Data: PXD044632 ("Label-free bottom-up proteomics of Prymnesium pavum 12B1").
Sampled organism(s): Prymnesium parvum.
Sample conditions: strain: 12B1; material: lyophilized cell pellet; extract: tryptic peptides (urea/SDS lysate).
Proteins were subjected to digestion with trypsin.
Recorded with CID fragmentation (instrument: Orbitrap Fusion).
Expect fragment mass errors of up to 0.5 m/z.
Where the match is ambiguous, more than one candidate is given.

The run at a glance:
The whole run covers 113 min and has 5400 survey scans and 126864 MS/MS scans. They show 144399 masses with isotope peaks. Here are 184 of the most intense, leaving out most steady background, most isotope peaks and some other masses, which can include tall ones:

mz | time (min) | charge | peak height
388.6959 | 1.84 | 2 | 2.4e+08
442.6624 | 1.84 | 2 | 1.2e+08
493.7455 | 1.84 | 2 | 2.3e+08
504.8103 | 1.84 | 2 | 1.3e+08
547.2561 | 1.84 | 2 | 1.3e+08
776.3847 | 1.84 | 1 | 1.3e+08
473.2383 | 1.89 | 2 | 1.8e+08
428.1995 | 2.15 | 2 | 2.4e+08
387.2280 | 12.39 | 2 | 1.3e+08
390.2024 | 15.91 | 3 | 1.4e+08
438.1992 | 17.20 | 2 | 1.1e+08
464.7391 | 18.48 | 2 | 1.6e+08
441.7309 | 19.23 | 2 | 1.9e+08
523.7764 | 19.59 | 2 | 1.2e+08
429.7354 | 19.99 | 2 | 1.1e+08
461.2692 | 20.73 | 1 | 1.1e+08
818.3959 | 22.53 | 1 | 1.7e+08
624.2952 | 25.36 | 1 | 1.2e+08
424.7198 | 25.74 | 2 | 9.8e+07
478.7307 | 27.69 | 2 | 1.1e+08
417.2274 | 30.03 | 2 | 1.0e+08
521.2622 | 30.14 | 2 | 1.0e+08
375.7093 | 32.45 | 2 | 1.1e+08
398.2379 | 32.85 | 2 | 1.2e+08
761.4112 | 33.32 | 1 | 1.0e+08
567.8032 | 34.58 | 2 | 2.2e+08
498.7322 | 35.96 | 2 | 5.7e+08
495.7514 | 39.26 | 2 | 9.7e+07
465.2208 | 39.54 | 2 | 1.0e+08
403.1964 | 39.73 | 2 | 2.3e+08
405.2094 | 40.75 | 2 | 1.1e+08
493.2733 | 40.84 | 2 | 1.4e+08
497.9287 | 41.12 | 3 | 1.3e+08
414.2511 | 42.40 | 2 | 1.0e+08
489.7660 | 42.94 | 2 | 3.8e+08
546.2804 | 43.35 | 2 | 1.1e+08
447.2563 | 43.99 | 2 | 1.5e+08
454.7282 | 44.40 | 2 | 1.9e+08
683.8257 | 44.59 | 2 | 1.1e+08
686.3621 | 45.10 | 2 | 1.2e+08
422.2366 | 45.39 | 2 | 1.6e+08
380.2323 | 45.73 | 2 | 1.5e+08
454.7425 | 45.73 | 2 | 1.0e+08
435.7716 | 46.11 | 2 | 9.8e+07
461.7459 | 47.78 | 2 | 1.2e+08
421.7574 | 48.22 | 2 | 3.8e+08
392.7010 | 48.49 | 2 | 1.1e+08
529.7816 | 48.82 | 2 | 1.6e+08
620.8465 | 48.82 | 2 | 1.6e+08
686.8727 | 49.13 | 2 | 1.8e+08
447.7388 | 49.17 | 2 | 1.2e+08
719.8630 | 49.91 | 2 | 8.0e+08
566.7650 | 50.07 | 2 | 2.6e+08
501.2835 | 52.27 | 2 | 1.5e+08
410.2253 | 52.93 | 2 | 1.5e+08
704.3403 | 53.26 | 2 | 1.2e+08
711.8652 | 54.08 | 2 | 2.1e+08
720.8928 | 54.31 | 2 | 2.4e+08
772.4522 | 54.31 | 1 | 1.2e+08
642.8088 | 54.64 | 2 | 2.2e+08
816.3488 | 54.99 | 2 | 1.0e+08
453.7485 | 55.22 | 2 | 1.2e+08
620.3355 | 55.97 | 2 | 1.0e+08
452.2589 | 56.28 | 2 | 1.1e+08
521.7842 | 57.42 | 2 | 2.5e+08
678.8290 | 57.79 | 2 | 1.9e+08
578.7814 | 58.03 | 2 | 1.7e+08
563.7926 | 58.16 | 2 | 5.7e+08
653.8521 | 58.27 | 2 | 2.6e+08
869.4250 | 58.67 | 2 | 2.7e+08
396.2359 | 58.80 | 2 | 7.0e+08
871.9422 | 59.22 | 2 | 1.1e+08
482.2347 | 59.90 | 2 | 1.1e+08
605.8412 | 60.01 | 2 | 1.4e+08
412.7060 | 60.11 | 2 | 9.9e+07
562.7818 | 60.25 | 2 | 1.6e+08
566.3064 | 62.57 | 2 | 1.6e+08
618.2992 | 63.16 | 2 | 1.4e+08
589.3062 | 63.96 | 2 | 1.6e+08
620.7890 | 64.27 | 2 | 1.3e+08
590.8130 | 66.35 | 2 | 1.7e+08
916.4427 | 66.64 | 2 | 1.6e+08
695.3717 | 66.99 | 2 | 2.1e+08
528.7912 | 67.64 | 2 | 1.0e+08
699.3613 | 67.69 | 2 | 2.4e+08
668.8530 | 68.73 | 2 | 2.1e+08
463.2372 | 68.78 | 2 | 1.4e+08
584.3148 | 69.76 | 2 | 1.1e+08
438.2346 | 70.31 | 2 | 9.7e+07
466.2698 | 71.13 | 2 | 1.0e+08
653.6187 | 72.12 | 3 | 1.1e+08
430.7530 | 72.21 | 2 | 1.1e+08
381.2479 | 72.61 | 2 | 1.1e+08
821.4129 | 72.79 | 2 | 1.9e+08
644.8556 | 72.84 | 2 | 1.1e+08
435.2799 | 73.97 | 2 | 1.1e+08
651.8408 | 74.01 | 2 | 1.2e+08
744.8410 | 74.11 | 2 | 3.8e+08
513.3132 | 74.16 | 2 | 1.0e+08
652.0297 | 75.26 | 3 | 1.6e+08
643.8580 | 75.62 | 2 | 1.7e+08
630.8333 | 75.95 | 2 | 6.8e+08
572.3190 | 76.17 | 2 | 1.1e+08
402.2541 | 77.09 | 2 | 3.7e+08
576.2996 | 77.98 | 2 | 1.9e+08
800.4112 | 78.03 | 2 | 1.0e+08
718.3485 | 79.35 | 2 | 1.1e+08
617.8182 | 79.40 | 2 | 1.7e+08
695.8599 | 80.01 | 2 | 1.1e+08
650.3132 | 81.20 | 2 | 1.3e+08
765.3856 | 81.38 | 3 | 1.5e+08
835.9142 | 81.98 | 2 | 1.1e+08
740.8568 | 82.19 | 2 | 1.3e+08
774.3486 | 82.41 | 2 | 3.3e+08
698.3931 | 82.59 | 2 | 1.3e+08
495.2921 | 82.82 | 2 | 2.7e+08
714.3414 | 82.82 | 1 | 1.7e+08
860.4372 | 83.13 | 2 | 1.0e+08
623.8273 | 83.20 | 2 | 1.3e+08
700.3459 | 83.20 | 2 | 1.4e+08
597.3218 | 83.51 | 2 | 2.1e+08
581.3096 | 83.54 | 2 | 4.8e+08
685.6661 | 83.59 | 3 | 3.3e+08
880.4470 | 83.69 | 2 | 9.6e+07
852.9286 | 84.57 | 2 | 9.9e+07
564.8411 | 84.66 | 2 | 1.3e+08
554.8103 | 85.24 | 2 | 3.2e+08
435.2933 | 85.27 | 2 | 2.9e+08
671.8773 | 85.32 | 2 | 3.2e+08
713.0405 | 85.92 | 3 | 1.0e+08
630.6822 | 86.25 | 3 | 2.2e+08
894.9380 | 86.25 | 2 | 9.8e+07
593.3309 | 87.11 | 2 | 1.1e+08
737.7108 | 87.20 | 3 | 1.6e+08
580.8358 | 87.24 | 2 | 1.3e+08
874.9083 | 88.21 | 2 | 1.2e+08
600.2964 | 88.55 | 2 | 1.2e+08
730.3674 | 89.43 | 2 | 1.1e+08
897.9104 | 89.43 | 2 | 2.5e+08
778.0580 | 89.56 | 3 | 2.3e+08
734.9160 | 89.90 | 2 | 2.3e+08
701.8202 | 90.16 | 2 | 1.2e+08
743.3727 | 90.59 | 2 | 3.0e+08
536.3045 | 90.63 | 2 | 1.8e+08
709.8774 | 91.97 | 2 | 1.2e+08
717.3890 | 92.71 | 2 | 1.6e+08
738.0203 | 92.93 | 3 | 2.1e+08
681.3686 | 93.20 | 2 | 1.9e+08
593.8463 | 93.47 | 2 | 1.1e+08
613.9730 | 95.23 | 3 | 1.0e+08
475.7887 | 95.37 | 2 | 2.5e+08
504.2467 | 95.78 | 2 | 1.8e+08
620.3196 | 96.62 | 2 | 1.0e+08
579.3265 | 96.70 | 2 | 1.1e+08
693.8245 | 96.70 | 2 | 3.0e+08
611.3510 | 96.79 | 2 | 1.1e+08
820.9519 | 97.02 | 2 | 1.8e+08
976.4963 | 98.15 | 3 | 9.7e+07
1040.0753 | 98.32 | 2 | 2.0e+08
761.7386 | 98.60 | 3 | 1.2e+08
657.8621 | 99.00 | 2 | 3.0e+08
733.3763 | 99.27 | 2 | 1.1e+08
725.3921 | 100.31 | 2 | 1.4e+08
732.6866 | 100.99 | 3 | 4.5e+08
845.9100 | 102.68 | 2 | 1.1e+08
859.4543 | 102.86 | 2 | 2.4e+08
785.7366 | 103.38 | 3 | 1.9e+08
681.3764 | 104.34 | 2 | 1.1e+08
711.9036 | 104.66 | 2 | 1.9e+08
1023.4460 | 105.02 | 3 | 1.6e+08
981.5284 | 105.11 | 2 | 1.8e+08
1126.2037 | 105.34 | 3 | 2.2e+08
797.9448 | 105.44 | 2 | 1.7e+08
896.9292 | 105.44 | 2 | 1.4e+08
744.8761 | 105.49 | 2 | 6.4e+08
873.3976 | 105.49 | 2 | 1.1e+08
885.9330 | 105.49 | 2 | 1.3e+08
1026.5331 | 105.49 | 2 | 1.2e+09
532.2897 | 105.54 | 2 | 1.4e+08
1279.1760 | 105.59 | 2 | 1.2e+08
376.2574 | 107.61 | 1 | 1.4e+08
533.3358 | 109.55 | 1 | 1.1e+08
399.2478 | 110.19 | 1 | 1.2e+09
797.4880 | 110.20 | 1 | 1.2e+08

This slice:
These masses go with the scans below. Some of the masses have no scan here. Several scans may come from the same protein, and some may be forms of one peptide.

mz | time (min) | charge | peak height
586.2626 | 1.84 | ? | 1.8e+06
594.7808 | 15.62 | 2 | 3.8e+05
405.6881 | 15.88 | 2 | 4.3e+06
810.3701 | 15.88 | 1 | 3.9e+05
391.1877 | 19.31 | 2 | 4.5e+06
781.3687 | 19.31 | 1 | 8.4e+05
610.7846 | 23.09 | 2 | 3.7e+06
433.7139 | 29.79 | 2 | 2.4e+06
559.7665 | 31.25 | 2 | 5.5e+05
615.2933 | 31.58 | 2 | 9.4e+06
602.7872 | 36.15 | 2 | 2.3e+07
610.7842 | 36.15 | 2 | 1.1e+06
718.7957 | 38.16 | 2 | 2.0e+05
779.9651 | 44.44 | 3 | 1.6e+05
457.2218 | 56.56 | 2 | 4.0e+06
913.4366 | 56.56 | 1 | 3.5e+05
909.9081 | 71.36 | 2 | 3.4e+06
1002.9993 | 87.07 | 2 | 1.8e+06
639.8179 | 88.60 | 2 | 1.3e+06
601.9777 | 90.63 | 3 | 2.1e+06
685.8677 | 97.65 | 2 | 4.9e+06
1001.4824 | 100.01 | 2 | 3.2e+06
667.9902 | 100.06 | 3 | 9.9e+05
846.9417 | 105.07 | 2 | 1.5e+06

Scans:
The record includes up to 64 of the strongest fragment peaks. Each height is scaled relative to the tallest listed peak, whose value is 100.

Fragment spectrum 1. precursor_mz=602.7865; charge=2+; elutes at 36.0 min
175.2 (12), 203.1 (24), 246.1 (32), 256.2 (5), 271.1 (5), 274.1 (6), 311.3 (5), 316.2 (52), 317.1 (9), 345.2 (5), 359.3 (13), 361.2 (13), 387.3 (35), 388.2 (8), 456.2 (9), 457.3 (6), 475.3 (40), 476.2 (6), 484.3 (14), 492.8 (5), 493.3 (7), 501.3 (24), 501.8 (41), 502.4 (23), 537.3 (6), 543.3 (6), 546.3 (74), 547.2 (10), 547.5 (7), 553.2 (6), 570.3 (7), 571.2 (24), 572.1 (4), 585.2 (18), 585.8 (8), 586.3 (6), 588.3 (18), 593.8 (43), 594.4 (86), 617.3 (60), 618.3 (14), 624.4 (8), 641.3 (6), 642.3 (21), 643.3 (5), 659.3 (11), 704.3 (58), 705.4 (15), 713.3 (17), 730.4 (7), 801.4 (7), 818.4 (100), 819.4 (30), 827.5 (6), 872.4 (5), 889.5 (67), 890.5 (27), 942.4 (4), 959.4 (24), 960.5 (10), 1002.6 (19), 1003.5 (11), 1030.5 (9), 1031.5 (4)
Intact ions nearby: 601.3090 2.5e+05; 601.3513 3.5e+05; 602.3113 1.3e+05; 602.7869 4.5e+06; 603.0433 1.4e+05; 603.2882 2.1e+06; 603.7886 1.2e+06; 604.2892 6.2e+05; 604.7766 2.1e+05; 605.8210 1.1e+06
Suggested sequence: MALANSAANDAR
Reliability: almost certain
From: Amine oxidase (AB1Y20_008853, A0AB34IUJ0)
Identified fragments: {"175.2": "y1", "203.1": "b2", "246.1": "y2", "316.2": "b3", "359.3": "a4", "361.2": "y3", "387.3": "b4", "388.2": "b4 13C", "475.3": "y4", "476.2": "y4 13C", "484.3": "b5-NH3", "492.8": "y10-H2O++", "501.3": "b5", "501.8": "y10++", "537.3": "y11++", "546.3": "y5", "547.2": "y5 13C", "570.3": "b6-H2O", "571.2": "b6-NH3", "572.1": "b6-NH3 13C", "588.3": "b6", "593.8": "parent-H2O++", "617.3": "y6", "618.3": "y6 13C", "641.3": "b7-H2O", "642.3": "b7-NH3", "643.3": "b7-NH3 13C", "659.3": "b7", "704.3": "y7", "705.4": "y7 13C", "713.3": "b8-NH3", "730.4": "b8", "801.4": "y8-NH3", "818.4": "y8", "819.4": "y8 13C", "827.5": "b9-NH3", "872.4": "y9-NH3", "889.5": "y9", "890.5": "y9 13C", "942.4": "b10-NH3", "959.4": "b10", "960.5": "b10 13C", "1002.6": "y10", "1003.5": "y10 13C", "1030.5": "b11", "1031.5": "b11 13C"}

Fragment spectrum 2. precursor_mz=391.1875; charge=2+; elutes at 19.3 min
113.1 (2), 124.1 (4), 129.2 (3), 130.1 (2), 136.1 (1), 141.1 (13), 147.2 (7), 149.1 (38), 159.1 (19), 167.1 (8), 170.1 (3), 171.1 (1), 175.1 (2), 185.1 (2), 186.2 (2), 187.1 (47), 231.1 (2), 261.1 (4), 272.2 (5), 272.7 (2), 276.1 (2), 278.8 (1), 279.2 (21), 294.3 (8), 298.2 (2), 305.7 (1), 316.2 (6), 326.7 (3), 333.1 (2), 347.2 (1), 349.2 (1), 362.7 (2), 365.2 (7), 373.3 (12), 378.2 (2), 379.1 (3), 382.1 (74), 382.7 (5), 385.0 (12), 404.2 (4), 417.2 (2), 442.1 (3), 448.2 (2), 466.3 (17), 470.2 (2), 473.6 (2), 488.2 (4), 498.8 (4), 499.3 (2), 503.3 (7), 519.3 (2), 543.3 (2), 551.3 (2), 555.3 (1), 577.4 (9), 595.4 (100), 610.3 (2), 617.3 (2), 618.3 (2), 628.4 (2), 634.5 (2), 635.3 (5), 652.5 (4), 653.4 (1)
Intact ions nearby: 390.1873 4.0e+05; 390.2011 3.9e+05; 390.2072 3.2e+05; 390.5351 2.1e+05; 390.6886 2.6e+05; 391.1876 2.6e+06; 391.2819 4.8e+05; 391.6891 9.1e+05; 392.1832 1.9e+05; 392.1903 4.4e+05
Suggested sequence: GEETAFK
Reliability: almost certain
From: Amine oxidase (AB1Y20_008853, A0AB34IUJ0)
Identified fragments: {"129.2": "y1-H2O", "147.2": "y1", "159.1": "a2", "187.1": "b2", "294.3": "y2", "316.2": "b3", "365.2": "y3", "382.1": "parent-H2O++", "417.2": "b4", "448.2": "y4-H2O", "466.3": "y4", "488.2": "b5", "577.4": "y5-H2O", "595.4": "y5", "617.3": "b6-H2O", "635.3": "b6"}

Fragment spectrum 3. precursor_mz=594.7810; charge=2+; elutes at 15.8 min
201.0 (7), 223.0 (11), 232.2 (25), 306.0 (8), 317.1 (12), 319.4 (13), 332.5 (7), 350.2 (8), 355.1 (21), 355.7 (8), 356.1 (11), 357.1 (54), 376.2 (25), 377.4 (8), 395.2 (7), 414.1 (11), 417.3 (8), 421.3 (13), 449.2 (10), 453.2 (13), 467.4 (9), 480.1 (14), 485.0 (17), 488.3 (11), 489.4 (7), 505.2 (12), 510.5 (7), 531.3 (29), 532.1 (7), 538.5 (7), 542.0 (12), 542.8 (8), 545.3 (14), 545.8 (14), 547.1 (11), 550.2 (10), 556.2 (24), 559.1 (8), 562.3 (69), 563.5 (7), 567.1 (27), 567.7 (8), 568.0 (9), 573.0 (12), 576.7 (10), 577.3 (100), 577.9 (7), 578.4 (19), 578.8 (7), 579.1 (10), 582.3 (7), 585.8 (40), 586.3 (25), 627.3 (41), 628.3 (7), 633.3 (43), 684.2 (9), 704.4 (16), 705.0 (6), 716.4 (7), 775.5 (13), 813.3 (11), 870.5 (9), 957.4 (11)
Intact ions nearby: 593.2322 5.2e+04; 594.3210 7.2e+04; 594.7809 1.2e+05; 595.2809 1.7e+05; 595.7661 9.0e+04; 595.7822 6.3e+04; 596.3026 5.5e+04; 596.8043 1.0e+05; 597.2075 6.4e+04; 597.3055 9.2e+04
Suggested sequence: AAAEAAAAGEGSGR
Reliability: almost certain
From: Kinesin motor domain-containing protein (AB1Y20_014310, A0AB34IDY2)
Identified fragments: {"232.2": "y2", "317.1": "y7++", "319.4": "y3", "376.2": "y4", "377.4": "y4 13C", "414.1": "b5", "467.4": "b6-H2O", "488.3": "y11++ or y5-NH3", "505.2": "y5", "538.5": "b7-H2O", "545.3": "y6-NH3", "556.2": "b7", "562.3": "y6", "563.5": "y6 13C", "585.8": "parent-H2O++", "627.3": "b8", "628.3": "b8 13C", "633.3": "y7", "684.2": "b9", "704.4": "y8", "775.5": "y9", "813.3": "b10", "870.5": "b11", "957.4": "b12"}

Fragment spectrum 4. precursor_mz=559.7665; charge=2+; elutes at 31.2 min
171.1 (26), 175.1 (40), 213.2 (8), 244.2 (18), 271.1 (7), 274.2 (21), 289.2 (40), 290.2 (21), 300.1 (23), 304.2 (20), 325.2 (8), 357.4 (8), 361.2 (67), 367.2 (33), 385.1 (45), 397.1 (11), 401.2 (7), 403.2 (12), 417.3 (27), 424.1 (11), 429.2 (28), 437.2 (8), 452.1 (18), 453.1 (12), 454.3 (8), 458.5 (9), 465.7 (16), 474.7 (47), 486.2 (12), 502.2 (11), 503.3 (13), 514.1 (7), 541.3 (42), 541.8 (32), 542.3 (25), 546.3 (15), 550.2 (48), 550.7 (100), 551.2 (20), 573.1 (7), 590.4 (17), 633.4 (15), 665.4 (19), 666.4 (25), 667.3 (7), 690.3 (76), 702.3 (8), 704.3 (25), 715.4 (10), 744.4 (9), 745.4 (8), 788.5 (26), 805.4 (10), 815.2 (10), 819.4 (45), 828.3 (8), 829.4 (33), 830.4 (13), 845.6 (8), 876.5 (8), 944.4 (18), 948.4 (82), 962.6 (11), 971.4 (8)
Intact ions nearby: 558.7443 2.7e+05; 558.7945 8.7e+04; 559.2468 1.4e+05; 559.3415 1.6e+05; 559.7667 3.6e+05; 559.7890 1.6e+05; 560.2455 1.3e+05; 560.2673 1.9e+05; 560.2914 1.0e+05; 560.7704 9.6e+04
Suggested sequence: AVEEGSELER
Reliability: almost certain
From: DnaJ homolog subfamily C member 3 (AB1Y20_003470, A0AB34JEB1)
Identified fragments: {"171.1": "b2", "175.1": "y1", "300.1": "b3", "304.2": "y2", "401.2": "a4", "417.3": "y3", "429.2": "b4", "474.7": "y8++", "486.2": "b5", "546.3": "y4", "550.7": "parent-H2O++", "573.1": "b6", "633.4": "y5", "690.3": "y6", "702.3": "b7", "819.4": "y7", "944.4": "b9", "948.4": "y8"}

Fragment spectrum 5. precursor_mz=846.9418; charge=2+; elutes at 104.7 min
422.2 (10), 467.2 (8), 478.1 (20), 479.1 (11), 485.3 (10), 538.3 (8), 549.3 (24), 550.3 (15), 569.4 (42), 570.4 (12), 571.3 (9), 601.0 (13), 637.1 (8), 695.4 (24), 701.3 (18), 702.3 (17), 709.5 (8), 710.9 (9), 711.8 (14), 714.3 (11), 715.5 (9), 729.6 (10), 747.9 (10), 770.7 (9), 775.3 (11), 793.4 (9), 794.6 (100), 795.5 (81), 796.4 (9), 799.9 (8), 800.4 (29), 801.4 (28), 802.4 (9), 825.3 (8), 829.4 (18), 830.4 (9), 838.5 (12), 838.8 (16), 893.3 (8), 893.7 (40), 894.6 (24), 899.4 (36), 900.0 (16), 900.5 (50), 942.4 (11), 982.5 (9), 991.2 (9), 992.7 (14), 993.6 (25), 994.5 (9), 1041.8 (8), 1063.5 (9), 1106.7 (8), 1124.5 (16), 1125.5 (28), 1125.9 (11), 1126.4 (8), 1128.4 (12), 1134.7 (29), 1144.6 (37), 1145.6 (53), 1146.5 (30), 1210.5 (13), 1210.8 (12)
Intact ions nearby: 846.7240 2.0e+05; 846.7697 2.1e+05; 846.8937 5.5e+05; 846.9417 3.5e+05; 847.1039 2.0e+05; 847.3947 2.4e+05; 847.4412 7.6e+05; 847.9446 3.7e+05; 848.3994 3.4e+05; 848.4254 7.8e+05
Suggested sequence: AWAEGWVVPQPPSIR
Reliability: highly likely
From: Glutamate synthase (AB1Y20_009797, A0AB34K6B4)
Identified fragments: {"569.4": "y5", "570.4": "y5 13C", "701.3": "b6", "794.6": "y7", "800.4": "b7", "893.7": "y8", "894.6": "y8 13C", "899.4": "b8", "992.7": "y9", "1124.5": "b10"}

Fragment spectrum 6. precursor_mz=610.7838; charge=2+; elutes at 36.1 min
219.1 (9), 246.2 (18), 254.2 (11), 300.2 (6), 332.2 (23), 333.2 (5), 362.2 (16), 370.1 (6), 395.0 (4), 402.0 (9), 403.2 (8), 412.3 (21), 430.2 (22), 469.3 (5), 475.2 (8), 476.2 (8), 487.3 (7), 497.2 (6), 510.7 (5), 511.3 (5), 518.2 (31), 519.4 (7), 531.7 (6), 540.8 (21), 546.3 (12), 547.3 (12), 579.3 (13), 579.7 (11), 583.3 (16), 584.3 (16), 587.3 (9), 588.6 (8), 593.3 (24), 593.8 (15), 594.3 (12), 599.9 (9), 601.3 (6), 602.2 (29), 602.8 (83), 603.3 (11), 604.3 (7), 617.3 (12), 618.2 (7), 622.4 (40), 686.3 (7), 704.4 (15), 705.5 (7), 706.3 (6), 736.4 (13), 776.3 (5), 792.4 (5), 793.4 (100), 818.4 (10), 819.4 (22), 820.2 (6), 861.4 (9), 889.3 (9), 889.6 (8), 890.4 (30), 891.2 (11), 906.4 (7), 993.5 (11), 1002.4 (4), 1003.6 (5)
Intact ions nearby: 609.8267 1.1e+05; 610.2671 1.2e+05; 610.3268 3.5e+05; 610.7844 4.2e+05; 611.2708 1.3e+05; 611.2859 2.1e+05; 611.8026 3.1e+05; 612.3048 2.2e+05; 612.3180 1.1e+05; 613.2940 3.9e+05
Relative to scan 1, this peptide measures about 15.99 Da heavier. Recurring here: that scan's y2, y4, y5, y6, y7, y8, y9 and y10. Shifted by that mass: that scan's b2 to 219.1, b3 to 332.2, b4 to 403.2, b6 to 604.3.
Suggested sequence: M(+15.99)ALANSAANDAR
Reliability: almost certain
From: Amine oxidase (AB1Y20_008853, A0AB34IUJ0)
Identified fragments: {"219.1": "b2", "246.2": "y2", "300.2": "y6-H2O++", "332.2": "b3", "403.2": "b4", "475.2": "y4", "546.3": "y5", "587.3": "b6-NH3", "604.3": "b6", "617.3": "y6", "686.3": "y7-H2O", "704.4": "y7", "705.5": "y7 13C", "818.4": "y8", "889.3": "y9", "1002.4": "y10"}

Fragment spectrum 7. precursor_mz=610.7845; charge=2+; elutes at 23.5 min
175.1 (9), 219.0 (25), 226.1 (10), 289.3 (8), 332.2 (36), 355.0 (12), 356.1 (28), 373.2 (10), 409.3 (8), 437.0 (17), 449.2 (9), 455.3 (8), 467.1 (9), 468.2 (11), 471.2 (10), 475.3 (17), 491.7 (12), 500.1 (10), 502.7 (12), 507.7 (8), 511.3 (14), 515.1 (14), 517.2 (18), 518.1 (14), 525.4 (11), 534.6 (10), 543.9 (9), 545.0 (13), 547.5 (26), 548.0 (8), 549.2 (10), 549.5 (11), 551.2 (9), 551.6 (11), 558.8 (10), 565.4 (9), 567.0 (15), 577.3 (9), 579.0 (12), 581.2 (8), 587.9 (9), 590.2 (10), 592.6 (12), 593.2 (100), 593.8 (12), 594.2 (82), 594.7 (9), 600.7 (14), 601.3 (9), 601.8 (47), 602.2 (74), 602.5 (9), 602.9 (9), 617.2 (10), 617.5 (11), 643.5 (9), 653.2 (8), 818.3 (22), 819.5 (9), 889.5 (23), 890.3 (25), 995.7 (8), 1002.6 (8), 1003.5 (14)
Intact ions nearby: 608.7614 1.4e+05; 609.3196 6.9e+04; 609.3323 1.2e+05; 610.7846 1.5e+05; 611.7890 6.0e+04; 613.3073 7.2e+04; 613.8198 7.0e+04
The same precursor as scan 6, but 13 min earlier. Shared peaks include scan 6's b2, b3, y4, y6, y8, y9 and y10.
Suggested sequence: M(+15.99)ALANSAANDAR
Reliability: almost certain
From: Amine oxidase (AB1Y20_008853, A0AB34IUJ0)
Identified fragments: {"175.1": "y1", "219.0": "b2", "332.2": "b3", "475.3": "y4", "500.1": "b5-NH3", "517.2": "b5", "602.2": "parent-H2O++", "617.2": "y6", "818.3": "y8", "889.5": "y9", "1002.6": "y10"}

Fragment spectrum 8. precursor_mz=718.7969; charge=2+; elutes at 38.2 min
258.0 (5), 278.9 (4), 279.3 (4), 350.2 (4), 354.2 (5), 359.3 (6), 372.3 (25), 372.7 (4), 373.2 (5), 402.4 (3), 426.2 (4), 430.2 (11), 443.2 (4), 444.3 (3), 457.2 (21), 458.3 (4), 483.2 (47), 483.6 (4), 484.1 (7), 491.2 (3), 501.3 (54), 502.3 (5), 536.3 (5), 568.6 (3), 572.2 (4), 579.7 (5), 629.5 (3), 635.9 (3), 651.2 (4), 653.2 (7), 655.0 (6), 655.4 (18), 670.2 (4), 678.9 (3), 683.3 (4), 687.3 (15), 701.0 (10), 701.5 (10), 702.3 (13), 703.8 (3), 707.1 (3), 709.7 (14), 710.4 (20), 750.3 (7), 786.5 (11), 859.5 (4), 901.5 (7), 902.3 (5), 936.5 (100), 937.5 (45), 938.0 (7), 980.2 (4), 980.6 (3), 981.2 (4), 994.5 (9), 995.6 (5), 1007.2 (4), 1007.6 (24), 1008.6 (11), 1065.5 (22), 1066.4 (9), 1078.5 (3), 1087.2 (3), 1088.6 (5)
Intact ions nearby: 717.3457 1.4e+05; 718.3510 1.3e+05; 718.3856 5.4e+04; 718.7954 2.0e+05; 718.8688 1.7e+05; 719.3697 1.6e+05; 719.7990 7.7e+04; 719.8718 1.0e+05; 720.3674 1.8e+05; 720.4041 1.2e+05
Suggested sequence: YDAGEDVDDPNAR
Reliability: highly likely
From: DnaJ homolog subfamily C member 3 (AB1Y20_003470, A0AB34JEB1)
Identified fragments: {"350.2": "b3", "457.2": "y4", "458.3": "y4 13C", "536.3": "b5", "572.2": "y5", "651.2": "b6", "687.3": "y6", "709.7": "parent-H2O++", "750.3": "b7", "786.5": "y7", "901.5": "y8"}

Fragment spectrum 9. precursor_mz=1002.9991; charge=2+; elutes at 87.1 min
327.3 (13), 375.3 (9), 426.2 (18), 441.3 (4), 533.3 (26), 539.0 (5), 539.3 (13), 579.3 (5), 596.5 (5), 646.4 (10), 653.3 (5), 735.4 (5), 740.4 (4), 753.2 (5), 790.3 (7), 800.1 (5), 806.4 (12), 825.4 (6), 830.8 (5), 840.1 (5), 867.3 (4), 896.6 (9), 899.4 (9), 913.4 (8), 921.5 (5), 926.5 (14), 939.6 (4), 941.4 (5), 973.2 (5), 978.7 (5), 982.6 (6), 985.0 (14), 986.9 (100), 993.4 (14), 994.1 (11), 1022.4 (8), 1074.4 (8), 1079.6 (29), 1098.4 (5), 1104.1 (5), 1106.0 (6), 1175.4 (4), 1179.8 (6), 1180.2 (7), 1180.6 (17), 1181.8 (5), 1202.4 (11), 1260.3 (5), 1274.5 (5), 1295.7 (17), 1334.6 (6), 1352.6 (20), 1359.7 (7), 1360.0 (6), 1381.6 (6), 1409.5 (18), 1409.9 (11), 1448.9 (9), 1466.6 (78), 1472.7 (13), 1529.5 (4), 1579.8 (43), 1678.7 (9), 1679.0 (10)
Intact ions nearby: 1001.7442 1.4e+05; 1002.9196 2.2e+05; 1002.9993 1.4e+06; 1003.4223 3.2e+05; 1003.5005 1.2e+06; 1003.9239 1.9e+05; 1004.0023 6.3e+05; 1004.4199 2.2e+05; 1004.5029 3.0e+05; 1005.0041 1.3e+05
Suggested sequence: NVIVIGGGDTGTDC(+57.02)IGTSLR
Reliability: almost certain
From: Glutamate synthase (AB1Y20_009797, A0AB34K6B4)
Identified fragments: {"327.3": "b3", "375.3": "y3", "426.2": "b4", "533.3": "y5", "539.3": "b5", "579.3": "b6-NH3", "596.5": "b6", "646.4": "y6", "653.3": "b7", "790.3": "y16++", "806.4": "y7", "825.4": "b9", "840.1": "y17++", "896.6": "y18++", "921.5": "y8", "926.5": "b10", "994.1": "parent-H2O++", "1022.4": "y9", "1079.6": "y10", "1180.6": "y11", "1295.7": "y12", "1334.6": "y13-H2O", "1352.6": "y13", "1359.7": "b14", "1409.5": "y14", "1466.6": "y15", "1472.7": "b15", "1579.8": "y16", "1679.0": "y17"}

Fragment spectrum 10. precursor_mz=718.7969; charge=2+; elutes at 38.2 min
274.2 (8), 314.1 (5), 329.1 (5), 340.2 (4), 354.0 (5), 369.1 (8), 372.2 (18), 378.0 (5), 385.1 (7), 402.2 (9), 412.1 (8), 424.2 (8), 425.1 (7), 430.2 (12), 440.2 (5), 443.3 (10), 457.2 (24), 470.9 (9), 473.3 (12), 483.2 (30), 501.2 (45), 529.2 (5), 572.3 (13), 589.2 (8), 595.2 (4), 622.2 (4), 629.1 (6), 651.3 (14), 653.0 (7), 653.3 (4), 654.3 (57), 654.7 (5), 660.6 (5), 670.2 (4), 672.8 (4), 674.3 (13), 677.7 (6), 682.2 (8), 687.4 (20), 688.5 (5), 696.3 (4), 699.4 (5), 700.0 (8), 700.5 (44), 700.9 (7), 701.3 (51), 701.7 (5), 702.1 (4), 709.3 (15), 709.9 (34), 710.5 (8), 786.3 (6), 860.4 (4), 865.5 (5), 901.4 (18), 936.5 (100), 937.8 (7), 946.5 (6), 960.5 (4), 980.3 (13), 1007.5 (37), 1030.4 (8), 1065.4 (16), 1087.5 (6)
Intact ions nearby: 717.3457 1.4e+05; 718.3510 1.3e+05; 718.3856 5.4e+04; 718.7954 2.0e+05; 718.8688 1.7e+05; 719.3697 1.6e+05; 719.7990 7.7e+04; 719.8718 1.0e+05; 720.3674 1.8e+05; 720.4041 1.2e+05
Same precursor as scan 8 and at about the same time. Shared peaks include scan 8's b6, y4, y5, y6, y7 and y8.
Suggested sequence: YDAGEDVDDPNAR
Reliability: almost certain
From: DnaJ homolog subfamily C member 3 (AB1Y20_003470, A0AB34JEB1)
Identified fragments: {"440.2": "y4-NH3", "457.2": "y4", "572.3": "y5", "651.3": "b6", "687.4": "y6", "688.5": "y6 13C", "709.9": "parent-H2O++", "786.3": "y7", "865.5": "b8", "901.4": "y8", "980.3": "b9", "1030.4": "y9", "1087.5": "y10"}

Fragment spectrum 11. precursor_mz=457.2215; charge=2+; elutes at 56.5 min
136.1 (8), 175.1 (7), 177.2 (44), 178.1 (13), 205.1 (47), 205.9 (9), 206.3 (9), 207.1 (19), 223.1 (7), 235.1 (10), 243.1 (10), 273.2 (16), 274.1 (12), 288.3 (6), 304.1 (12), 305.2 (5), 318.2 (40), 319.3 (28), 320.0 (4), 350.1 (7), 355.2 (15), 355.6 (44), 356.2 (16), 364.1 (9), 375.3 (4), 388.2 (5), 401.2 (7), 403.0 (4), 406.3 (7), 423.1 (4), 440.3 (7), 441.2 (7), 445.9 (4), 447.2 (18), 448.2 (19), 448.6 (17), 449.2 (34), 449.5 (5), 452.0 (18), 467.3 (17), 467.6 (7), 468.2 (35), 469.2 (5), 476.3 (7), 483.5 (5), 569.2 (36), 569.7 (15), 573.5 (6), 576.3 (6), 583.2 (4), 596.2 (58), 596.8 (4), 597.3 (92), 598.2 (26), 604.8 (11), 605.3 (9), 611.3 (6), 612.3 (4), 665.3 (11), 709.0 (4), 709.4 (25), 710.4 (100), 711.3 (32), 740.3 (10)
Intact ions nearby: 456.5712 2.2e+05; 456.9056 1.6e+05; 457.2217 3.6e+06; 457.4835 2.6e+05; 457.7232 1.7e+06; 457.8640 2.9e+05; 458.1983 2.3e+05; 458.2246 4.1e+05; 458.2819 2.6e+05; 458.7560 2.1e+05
Suggested sequence: GFIEYER
Reliability: almost certain
From: Glutamate synthase (AB1Y20_009797, A0AB34K6B4)
Identified fragments: {"136.1": "Imm-Y", "175.1": "y1", "177.2": "a2", "205.1": "b2", "304.1": "y2", "318.2": "b3", "355.6": "y5++", "447.2": "b4", "448.2": "parent-H2O++", "467.3": "y3", "596.2": "y4", "709.4": "y5"}

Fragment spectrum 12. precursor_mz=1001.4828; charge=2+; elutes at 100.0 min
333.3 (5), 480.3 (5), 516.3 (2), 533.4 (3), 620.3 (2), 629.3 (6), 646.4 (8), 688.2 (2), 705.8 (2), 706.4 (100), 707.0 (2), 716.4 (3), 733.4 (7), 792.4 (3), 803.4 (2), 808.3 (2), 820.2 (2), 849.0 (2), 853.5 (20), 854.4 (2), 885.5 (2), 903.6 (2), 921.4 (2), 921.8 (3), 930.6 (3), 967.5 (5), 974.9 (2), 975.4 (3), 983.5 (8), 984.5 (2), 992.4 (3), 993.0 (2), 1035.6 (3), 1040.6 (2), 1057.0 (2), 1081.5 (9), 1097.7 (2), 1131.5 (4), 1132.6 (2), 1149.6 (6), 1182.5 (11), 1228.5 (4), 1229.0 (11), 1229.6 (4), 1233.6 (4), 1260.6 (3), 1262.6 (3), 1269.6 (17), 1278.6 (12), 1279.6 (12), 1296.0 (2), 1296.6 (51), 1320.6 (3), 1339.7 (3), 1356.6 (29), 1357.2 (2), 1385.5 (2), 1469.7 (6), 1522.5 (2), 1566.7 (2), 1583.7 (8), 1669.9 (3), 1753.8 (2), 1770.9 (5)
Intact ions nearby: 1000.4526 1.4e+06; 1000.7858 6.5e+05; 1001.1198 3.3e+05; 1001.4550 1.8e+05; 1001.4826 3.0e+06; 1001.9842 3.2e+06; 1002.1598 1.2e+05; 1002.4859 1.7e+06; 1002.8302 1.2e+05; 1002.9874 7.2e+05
Suggested sequence: AAYINLSSTNNFPEFTGR
Reliability: almost certain
From: Glutamate synthase (AB1Y20_009797, A0AB34K6B4)
Identified fragments: {"333.3": "y3", "480.3": "y4", "516.3": "b5-NH3", "533.4": "b5", "629.3": "b6-NH3", "646.4": "b6", "706.4": "y6", "716.4": "b7-NH3", "733.4": "b7", "803.4": "b8-NH3", "853.5": "y7", "854.4": "y7 13C", "903.6": "b9-H2O", "921.4": "b9", "930.6": "y16++", "967.5": "y8", "992.4": "parent-H2O++", "1035.6": "b10", "1081.5": "y9", "1131.5": "b11-H2O", "1149.6": "b11", "1182.5": "y10", "1269.6": "y11", "1278.6": "b12-H2O", "1279.6": "b12-NH3", "1296.6": "b12", "1339.7": "y12-NH3", "1356.6": "y12", "1469.7": "y13", "1566.7": "y14-NH3", "1583.7": "y14", "1669.9": "b15", "1753.8": "b16-NH3", "1770.9": "b16"}

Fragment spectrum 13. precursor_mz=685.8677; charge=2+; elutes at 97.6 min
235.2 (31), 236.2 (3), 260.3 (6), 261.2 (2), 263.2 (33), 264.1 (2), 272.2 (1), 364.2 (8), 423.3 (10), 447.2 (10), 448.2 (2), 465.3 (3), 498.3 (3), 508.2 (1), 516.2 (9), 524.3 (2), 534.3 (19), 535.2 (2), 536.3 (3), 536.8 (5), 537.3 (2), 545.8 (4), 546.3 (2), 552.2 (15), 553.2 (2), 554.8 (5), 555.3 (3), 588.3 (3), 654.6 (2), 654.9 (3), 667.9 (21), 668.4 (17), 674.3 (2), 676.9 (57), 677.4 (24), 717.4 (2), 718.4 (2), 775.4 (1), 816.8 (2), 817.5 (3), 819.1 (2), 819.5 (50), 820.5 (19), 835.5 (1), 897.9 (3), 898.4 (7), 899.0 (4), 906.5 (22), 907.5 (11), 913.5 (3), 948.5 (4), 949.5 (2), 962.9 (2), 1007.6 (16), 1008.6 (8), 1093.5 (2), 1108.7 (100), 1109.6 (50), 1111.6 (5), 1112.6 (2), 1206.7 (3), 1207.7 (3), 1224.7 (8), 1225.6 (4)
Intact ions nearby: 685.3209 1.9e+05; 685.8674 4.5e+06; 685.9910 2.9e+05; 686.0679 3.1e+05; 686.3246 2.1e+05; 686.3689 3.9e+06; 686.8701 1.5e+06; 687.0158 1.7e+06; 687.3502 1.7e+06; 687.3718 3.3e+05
Suggested sequence: YVTTSPWLYIK
Reliability: almost certain
From: Amine oxidase (AB1Y20_008853, A0AB34IUJ0)
Identified fragments: {"235.2": "a2", "260.3": "y2", "263.2": "b2", "364.2": "b3", "423.3": "y3", "447.2": "b4-H2O", "448.2": "b4-H2O 13C", "465.3": "b4", "534.3": "b5-H2O", "535.2": "b5-H2O 13C", "536.3": "y4", "545.8": "y9-H2O++", "552.2": "b5", "553.2": "b5 13C", "554.8": "y9++", "676.9": "parent-H2O++", "817.5": "b7-H2O", "819.5": "y6", "820.5": "y6 13C", "835.5": "b7", "906.5": "y7", "907.5": "y7 13C", "948.5": "b8", "949.5": "b8 13C", "1007.6": "y8", "1008.6": "y8 13C", "1093.5": "b9-H2O", "1108.7": "y9", "1109.6": "y9 13C", "1111.6": "b9", "1112.6": "b9 13C", "1206.7": "b10-H2O", "1224.7": "b10", "1225.6": "b10 13C"}

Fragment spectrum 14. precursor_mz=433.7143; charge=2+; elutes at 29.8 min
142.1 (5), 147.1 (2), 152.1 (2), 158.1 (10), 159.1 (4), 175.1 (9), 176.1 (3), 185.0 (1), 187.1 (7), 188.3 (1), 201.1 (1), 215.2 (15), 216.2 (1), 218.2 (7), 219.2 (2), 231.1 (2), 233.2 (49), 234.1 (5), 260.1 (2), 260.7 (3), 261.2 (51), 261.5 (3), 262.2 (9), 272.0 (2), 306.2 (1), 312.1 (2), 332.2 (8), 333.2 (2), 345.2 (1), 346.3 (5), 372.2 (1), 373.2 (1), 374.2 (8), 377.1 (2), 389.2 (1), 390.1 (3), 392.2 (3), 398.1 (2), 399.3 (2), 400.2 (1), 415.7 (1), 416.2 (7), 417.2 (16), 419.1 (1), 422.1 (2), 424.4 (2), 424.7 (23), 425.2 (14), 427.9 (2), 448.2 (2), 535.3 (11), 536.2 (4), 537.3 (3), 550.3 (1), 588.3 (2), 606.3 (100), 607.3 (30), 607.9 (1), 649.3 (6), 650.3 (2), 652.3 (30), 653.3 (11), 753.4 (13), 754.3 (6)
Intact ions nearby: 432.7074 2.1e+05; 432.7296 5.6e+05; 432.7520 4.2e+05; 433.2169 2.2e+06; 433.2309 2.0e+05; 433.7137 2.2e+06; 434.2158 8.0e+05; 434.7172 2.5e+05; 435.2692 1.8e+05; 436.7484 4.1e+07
Suggested sequence: LFASDDAK
Reliability: almost certain
From: Glutamate synthase (AB1Y20_009797, A0AB34K6B4)
Identified fragments: {"147.1": "y1", "218.2": "y2", "233.2": "a2", "261.2": "b2", "332.2": "b3", "333.2": "y3", "424.7": "parent-H2O++", "535.3": "y5", "536.2": "y5 13C", "606.3": "y6", "607.3": "y6 13C", "649.3": "b6", "650.3": "b6 13C", "753.4": "y7", "754.3": "y7 13C"}

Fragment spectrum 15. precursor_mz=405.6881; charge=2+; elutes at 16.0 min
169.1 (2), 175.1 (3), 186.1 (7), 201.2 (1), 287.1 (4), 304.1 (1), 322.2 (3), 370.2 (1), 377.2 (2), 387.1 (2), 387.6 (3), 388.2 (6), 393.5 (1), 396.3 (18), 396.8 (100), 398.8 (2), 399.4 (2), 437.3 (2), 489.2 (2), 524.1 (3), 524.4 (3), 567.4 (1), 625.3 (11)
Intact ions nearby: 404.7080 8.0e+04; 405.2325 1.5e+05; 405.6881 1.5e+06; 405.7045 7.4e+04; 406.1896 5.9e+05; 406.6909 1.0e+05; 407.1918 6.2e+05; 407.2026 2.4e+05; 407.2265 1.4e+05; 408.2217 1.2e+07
Suggested sequence: ANTSDFR
Reliability: almost certain
From: Glutamate synthase (AB1Y20_009797, A0AB34K6B4)
Identified fragments: {"169.1": "b2-NH3", "175.1": "y1", "186.1": "b2", "287.1": "b3", "322.2": "y2", "396.8": "parent-H2O++", "437.3": "y3", "524.4": "y4", "625.3": "y5"}

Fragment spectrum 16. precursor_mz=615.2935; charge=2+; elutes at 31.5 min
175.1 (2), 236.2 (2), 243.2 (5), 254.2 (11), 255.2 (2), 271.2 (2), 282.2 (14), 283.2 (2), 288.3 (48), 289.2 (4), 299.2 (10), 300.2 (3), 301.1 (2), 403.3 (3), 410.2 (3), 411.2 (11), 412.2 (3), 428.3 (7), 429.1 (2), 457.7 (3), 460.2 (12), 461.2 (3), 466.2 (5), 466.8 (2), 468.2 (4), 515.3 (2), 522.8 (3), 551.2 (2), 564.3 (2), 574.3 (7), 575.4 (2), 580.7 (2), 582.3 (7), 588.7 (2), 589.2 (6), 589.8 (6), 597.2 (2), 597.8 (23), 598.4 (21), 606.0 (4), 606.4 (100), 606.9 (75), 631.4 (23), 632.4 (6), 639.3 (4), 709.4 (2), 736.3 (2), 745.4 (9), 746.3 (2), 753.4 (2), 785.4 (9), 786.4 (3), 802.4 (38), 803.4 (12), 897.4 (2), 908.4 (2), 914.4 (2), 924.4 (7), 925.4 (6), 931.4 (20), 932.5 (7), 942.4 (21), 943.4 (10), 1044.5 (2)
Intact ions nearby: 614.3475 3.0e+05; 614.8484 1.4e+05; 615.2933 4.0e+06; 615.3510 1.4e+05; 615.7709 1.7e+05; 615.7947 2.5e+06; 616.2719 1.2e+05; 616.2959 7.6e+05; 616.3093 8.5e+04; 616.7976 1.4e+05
Suggested sequence: QGIEGNGNGDLR
Reliability: almost certain
From: Amine oxidase (AB1Y20_008853, A0AB34IUJ0)
Identified fragments: {"175.1": "y1", "282.2": "b3-NH3", "288.3": "y2", "299.2": "b3", "403.3": "y3", "410.2": "b4-H2O", "411.2": "b4-NH3", "412.2": "b4-NH3 13C", "428.3": "b4", "429.1": "b4 13C", "460.2": "y4", "461.2": "y4 13C", "466.2": "y9++", "468.2": "b5-NH3", "522.8": "y10++", "574.3": "y5", "575.4": "y5 13C", "582.3": "b6-NH3", "606.4": "parent-H2O++", "631.4": "y6", "632.4": "y6 13C", "639.3": "b7-NH3", "745.4": "y7", "746.3": "y7 13C", "753.4": "b8-NH3", "785.4": "y8-NH3", "786.4": "y8-NH3 13C", "802.4": "y8", "803.4": "y8 13C", "924.4": "b10-H2O", "931.4": "y9", "932.5": "y9 13C", "942.4": "b10", "943.4": "b10 13C"}

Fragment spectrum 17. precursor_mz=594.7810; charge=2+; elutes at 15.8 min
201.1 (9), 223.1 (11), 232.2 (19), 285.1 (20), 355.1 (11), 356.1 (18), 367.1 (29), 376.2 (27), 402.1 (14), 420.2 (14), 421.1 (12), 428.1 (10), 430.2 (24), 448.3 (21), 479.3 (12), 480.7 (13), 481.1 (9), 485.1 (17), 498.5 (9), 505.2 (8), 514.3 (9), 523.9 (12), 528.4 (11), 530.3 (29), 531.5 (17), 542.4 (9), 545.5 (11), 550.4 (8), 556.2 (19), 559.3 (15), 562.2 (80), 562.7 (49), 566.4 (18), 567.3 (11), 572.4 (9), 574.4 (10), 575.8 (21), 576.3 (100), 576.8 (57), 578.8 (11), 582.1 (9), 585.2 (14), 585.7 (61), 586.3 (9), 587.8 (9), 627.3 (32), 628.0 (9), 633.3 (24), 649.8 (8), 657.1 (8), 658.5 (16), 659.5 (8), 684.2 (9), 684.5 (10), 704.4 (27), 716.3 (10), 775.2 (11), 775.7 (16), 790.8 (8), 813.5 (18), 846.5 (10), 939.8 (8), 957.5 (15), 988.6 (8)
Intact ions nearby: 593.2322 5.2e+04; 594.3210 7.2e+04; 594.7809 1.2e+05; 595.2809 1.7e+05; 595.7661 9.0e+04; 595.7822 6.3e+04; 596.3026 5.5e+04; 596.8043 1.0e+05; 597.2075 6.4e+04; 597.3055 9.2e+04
The same precursor as scan 3 and at about the same time. The peaks in common include that scan's b10, b12, y2, y4, y5, y6, y7 and y8.
Suggested sequence: AAAEAAAAGEGSGR
Reliability: almost certain
From: Kinesin motor domain-containing protein (AB1Y20_014310, A0AB34IDY2)
Identified fragments: {"232.2": "y2", "376.2": "y4", "485.1": "b6", "505.2": "y5", "523.9": "y12++", "556.2": "b7", "559.3": "y13++", "562.2": "y6", "585.7": "parent-H2O++", "627.3": "b8", "633.3": "y7", "684.5": "b9", "704.4": "y8", "813.5": "b10", "846.5": "y10", "957.5": "b12"}

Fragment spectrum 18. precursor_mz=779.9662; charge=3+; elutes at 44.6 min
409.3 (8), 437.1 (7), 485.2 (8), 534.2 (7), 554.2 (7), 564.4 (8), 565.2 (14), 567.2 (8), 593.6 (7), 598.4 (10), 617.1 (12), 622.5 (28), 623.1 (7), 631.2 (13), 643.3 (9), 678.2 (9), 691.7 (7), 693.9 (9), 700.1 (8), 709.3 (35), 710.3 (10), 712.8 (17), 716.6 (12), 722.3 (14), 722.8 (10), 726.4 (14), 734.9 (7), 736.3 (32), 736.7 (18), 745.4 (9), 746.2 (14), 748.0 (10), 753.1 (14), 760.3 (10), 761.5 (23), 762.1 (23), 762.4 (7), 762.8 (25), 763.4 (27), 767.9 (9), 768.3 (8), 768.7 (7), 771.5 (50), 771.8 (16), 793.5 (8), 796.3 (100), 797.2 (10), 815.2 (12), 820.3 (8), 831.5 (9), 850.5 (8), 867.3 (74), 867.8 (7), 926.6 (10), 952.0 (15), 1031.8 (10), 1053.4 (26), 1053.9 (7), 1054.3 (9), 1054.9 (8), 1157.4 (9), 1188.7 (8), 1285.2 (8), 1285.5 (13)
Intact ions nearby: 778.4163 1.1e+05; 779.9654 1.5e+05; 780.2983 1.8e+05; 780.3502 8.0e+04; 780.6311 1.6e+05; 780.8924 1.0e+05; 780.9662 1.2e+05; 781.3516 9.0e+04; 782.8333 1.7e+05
Suggested sequence: AC(+57.02)SDEHPEC(+57.02)AQWASSGEC(+57.02)TR
Reliability: almost certain
From: DnaJ homolog subfamily C member 3 (AB1Y20_003470, A0AB34JEB1)
Identified fragments: {"565.2": "y4", "643.3": "b11++", "700.1": "b6", "709.3": "y6", "710.3": "y6 13C", "736.3": "b12++", "771.5": "y13++", "796.3": "y7", "815.2": "b14++", "820.3": "y14++", "867.3": "y8", "952.0": "b17++", "1031.8": "b18++", "1053.4": "y9", "1053.9": "y18++", "1157.4": "b10", "1285.5": "b11"}

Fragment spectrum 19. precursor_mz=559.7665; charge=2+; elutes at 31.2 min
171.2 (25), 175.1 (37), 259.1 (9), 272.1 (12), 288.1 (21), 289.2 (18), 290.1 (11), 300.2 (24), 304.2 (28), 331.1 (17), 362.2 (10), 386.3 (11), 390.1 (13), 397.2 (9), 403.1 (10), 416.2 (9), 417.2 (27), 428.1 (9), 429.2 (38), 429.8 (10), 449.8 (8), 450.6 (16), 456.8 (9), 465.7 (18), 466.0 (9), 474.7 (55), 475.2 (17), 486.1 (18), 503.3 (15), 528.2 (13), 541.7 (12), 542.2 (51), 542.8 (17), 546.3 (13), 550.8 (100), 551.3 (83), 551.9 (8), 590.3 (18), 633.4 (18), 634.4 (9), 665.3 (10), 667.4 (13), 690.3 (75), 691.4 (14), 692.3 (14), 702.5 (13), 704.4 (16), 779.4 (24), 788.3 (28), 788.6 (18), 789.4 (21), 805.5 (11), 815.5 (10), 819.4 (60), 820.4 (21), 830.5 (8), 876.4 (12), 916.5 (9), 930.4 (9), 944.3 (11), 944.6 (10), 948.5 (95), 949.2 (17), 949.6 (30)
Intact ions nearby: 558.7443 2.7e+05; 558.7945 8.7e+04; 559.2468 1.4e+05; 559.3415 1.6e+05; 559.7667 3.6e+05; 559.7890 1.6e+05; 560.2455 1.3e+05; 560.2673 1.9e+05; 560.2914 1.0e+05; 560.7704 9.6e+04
The same precursor as scan 4 and at about the same time. Recurring here: scan 4's y2, y3, y4, y5, y6, y7, y8 and y8++.
Suggested sequence: AVEEGSELER
Reliability: almost certain
From: DnaJ homolog subfamily C member 3 (AB1Y20_003470, A0AB34JEB1)
Identified fragments: {"171.2": "b2", "175.1": "y1", "300.2": "b3", "304.2": "y2", "417.2": "y3", "429.2": "b4", "474.7": "y8++", "546.3": "y4", "550.8": "parent-H2O++", "633.4": "y5", "634.4": "y5 13C", "690.3": "y6", "691.4": "y6 13C", "702.5": "b7", "815.5": "b8", "819.4": "y7", "820.4": "y7 13C", "930.4": "y8-H2O", "948.5": "y8"}

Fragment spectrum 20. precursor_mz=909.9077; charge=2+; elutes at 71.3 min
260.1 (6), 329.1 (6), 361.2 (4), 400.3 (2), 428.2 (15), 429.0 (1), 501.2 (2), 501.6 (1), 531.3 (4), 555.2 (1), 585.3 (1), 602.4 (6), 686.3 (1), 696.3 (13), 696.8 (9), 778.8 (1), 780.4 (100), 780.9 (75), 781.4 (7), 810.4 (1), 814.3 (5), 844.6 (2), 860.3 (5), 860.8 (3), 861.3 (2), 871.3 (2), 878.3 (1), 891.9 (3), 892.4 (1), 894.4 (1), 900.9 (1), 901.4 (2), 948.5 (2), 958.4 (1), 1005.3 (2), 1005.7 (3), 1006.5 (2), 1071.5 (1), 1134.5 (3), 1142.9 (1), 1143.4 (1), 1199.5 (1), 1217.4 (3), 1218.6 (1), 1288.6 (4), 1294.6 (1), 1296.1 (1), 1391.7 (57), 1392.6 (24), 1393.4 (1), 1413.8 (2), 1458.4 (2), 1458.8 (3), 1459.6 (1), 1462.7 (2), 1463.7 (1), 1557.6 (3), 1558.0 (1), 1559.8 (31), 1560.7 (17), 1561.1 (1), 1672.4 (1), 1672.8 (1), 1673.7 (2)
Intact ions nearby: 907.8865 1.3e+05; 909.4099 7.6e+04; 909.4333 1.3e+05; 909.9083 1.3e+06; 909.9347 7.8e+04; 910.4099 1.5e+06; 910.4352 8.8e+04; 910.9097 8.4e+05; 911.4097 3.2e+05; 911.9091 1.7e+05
Suggested sequence: VC(+57.02)PAPC(+57.02)EGSC(+57.02)VAGLVDK
Reliability: almost certain
From: Glutamate synthase (AB1Y20_009797, A0AB34K6B4)
Identified fragments: {"260.1": "b2", "329.1": "a3", "361.2": "y3", "400.3": "a4", "428.2": "b4", "531.3": "y5", "602.4": "y6", "696.3": "y13++", "780.4": "y15++", "814.3": "b7", "860.3": "y16++", "958.4": "b9", "1005.7": "y10", "1006.5": "y10 13C", "1134.5": "y11", "1217.4": "b11", "1288.6": "b12", "1391.7": "y13", "1392.6": "y13 13C", "1458.8": "b14", "1459.6": "b14 13C", "1462.7": "y14", "1463.7": "y14 13C", "1557.6": "b15", "1559.8": "y15", "1560.7": "y15 13C", "1672.8": "b16"}

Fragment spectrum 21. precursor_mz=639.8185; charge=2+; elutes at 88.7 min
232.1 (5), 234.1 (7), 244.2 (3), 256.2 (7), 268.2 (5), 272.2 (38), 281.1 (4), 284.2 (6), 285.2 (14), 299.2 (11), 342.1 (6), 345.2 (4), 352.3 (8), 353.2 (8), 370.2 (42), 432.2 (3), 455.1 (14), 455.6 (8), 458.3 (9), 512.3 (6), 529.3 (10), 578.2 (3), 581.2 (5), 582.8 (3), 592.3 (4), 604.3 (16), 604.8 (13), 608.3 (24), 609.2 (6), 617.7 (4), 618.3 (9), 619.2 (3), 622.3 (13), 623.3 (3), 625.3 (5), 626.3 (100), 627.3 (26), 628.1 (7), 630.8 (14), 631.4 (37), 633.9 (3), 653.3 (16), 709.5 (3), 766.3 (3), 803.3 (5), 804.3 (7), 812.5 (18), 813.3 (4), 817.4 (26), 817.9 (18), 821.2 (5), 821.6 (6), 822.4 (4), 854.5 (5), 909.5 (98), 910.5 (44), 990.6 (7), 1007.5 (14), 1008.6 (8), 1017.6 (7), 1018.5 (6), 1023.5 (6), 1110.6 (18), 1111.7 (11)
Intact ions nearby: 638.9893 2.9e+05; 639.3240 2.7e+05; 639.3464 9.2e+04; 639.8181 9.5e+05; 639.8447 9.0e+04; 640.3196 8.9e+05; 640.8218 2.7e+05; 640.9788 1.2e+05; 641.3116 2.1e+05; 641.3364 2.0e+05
Suggested sequence: APSNPWPAWPR
Reliability: almost certain
From: Glutamate synthase (AB1Y20_009797, A0AB34K6B4)
Identified fragments: {"256.2": "b3", "272.2": "y2", "342.1": "a4", "352.3": "b4-H2O", "353.2": "b4-NH3", "370.2": "b4", "455.6": "y7++", "458.3": "y3", "529.3": "y4", "604.3": "y10++", "625.3": "a6", "626.3": "y5", "627.3": "y5 13C", "630.8": "parent-H2O++", "653.3": "b6", "803.3": "b8-H2O", "812.5": "y6", "813.3": "y6 13C", "909.5": "y7", "910.5": "y7 13C", "990.6": "b9-NH3", "1007.5": "b9", "1008.6": "b9 13C", "1023.5": "y8", "1110.6": "y9", "1111.7": "y9 13C"}

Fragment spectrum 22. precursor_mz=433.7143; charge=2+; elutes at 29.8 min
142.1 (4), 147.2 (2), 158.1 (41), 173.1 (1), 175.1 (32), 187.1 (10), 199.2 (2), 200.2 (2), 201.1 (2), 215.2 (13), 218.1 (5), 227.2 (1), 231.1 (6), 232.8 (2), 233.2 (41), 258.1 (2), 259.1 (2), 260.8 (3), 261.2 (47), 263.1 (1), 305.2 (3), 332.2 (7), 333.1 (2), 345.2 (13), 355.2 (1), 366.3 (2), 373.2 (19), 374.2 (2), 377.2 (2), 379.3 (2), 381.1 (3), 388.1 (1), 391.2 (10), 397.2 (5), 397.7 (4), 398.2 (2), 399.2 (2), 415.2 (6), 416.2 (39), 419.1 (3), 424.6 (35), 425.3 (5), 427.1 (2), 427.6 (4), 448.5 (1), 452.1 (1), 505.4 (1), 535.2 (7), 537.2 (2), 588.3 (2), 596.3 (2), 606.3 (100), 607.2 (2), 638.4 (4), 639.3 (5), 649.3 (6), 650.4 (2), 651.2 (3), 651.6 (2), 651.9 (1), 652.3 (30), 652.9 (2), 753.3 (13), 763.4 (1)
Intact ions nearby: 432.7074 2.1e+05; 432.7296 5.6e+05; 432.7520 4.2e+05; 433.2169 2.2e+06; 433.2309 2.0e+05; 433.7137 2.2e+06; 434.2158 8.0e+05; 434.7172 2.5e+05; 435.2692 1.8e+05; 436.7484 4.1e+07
Same precursor as scan 14 and at about the same time. Shared peaks include scan 14's b2, b3, b6, y2, y5, y6 and y7.
Suggested sequence: LFASDDAK
Reliability: almost certain
From: Glutamate synthase (AB1Y20_009797, A0AB34K6B4)
Identified fragments: {"218.1": "y2", "233.2": "a2", "261.2": "b2", "332.2": "b3", "391.2": "a4", "419.1": "b4", "424.6": "parent-H2O++", "535.2": "y5", "588.3": "y6-H2O", "606.3": "y6", "607.2": "y6 13C", "649.3": "b6", "650.4": "b6 13C", "753.3": "y7"}

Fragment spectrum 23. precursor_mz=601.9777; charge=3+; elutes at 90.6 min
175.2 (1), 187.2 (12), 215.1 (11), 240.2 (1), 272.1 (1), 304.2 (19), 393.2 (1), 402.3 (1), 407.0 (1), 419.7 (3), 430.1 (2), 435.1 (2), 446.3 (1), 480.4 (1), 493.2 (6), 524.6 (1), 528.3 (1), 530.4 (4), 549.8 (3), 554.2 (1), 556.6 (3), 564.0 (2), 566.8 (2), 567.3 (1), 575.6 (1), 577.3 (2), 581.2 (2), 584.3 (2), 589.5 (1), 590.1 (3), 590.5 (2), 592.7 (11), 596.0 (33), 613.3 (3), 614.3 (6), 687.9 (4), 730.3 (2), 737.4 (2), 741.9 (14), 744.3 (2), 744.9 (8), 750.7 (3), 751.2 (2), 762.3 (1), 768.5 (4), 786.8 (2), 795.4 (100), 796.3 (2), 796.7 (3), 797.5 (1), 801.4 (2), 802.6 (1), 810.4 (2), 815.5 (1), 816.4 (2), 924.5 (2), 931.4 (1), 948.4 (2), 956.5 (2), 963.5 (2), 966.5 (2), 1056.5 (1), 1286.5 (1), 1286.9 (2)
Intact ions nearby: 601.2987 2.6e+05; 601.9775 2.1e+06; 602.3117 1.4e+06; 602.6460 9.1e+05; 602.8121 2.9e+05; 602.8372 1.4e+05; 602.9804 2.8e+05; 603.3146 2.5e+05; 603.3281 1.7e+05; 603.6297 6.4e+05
Suggested sequence: TLTNFELFPKPPDER
Reliability: almost certain
From: Glutamate synthase (AB1Y20_009797, A0AB34K6B4)
Identified fragments: {"187.2": "a2", "215.1": "b2", "304.2": "y2", "419.7": "y7++", "493.2": "y8++", "549.8": "y9++", "596.0": "parent-H2O+++", "613.3": "y5", "614.3": "y10++", "687.9": "y11++", "741.9": "b13-H2O++", "744.9": "y12++", "795.4": "y13++", "948.4": "b8-H2O"}

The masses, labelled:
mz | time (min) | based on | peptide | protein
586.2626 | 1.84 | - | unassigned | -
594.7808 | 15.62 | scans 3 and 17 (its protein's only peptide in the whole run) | AAAEAAAAGEGSGR | Kinesin motor domain-containing protein (A0AB34IDY2) (rests on one peptide)
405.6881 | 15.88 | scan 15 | ANTSDFR | Glutamate synthase (A0AB34K6B4)
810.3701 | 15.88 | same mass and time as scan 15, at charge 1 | ANTSDFR | Glutamate synthase (A0AB34K6B4)
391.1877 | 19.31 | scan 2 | GEETAFK | Amine oxidase (A0AB34IUJ0)
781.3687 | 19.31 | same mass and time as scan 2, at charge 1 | GEETAFK | Amine oxidase (A0AB34IUJ0)
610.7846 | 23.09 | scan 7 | M(+15.99)ALANSAANDAR | Amine oxidase (A0AB34IUJ0)
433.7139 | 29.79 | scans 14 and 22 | LFASDDAK | Glutamate synthase (A0AB34K6B4)
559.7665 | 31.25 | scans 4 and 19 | AVEEGSELER | DnaJ homolog subfamily C member 3 (A0AB34JEB1)
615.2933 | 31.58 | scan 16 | QGIEGNGNGDLR | Amine oxidase (A0AB34IUJ0)
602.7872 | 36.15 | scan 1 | MALANSAANDAR | Amine oxidase (A0AB34IUJ0)
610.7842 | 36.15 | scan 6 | M(+15.99)ALANSAANDAR | Amine oxidase (A0AB34IUJ0)
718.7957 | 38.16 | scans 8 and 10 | YDAGEDVDDPNAR | DnaJ homolog subfamily C member 3 (A0AB34JEB1)
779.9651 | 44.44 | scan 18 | AC(+57.02)SDEHPEC(+57.02)AQWASSGEC(+57.02)TR | DnaJ homolog subfamily C member 3 (A0AB34JEB1)
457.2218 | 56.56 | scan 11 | GFIEYER | Glutamate synthase (A0AB34K6B4)
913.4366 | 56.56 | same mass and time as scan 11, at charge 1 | GFIEYER | Glutamate synthase (A0AB34K6B4)
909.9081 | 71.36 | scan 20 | VC(+57.02)PAPC(+57.02)EGSC(+57.02)VAGLVDK | Glutamate synthase (A0AB34K6B4)
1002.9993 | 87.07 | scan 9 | NVIVIGGGDTGTDC(+57.02)IGTSLR | Glutamate synthase (A0AB34K6B4)
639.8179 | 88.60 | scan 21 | APSNPWPAWPR | Glutamate synthase (A0AB34K6B4)
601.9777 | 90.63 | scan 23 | TLTNFELFPKPPDER | Glutamate synthase (A0AB34K6B4)
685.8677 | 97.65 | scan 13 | YVTTSPWLYIK | Amine oxidase (A0AB34IUJ0)
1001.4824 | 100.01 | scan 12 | AAYINLSSTNNFPEFTGR | Glutamate synthase (A0AB34K6B4)
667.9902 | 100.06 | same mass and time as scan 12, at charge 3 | AAYINLSSTNNFPEFTGR | Glutamate synthase (A0AB34K6B4)
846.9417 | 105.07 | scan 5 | AWAEGWVVPQPPSIR | Glutamate synthase (A0AB34K6B4)

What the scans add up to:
- Scans 1, 2, 6, 7, 13 and 16: 4 peptides of Amine oxidase (AB1Y20_008853, A0AB34IUJ0). These scans cover residues 37-43, 72-83, 290-300 and 421-432 of its 658 residues.
- Scans 4, 8, 10, 18 and 19: 3 peptides of DnaJ homolog subfamily C member 3 (AB1Y20_003470, A0AB34JEB1). These scans cover residues 21-40, 255-264 and 439-451 of its 481 residues.
- Scans 5, 9, 11, 12, 14, 15, 20, 21, 22 and 23: 9 peptides of Glutamate synthase (AB1Y20_009797, A0AB34K6B4). These scans cover residues 36-42, 110-144, 159-173, 299-306, 325-344, 349-374 and 471-477 of its 520 residues.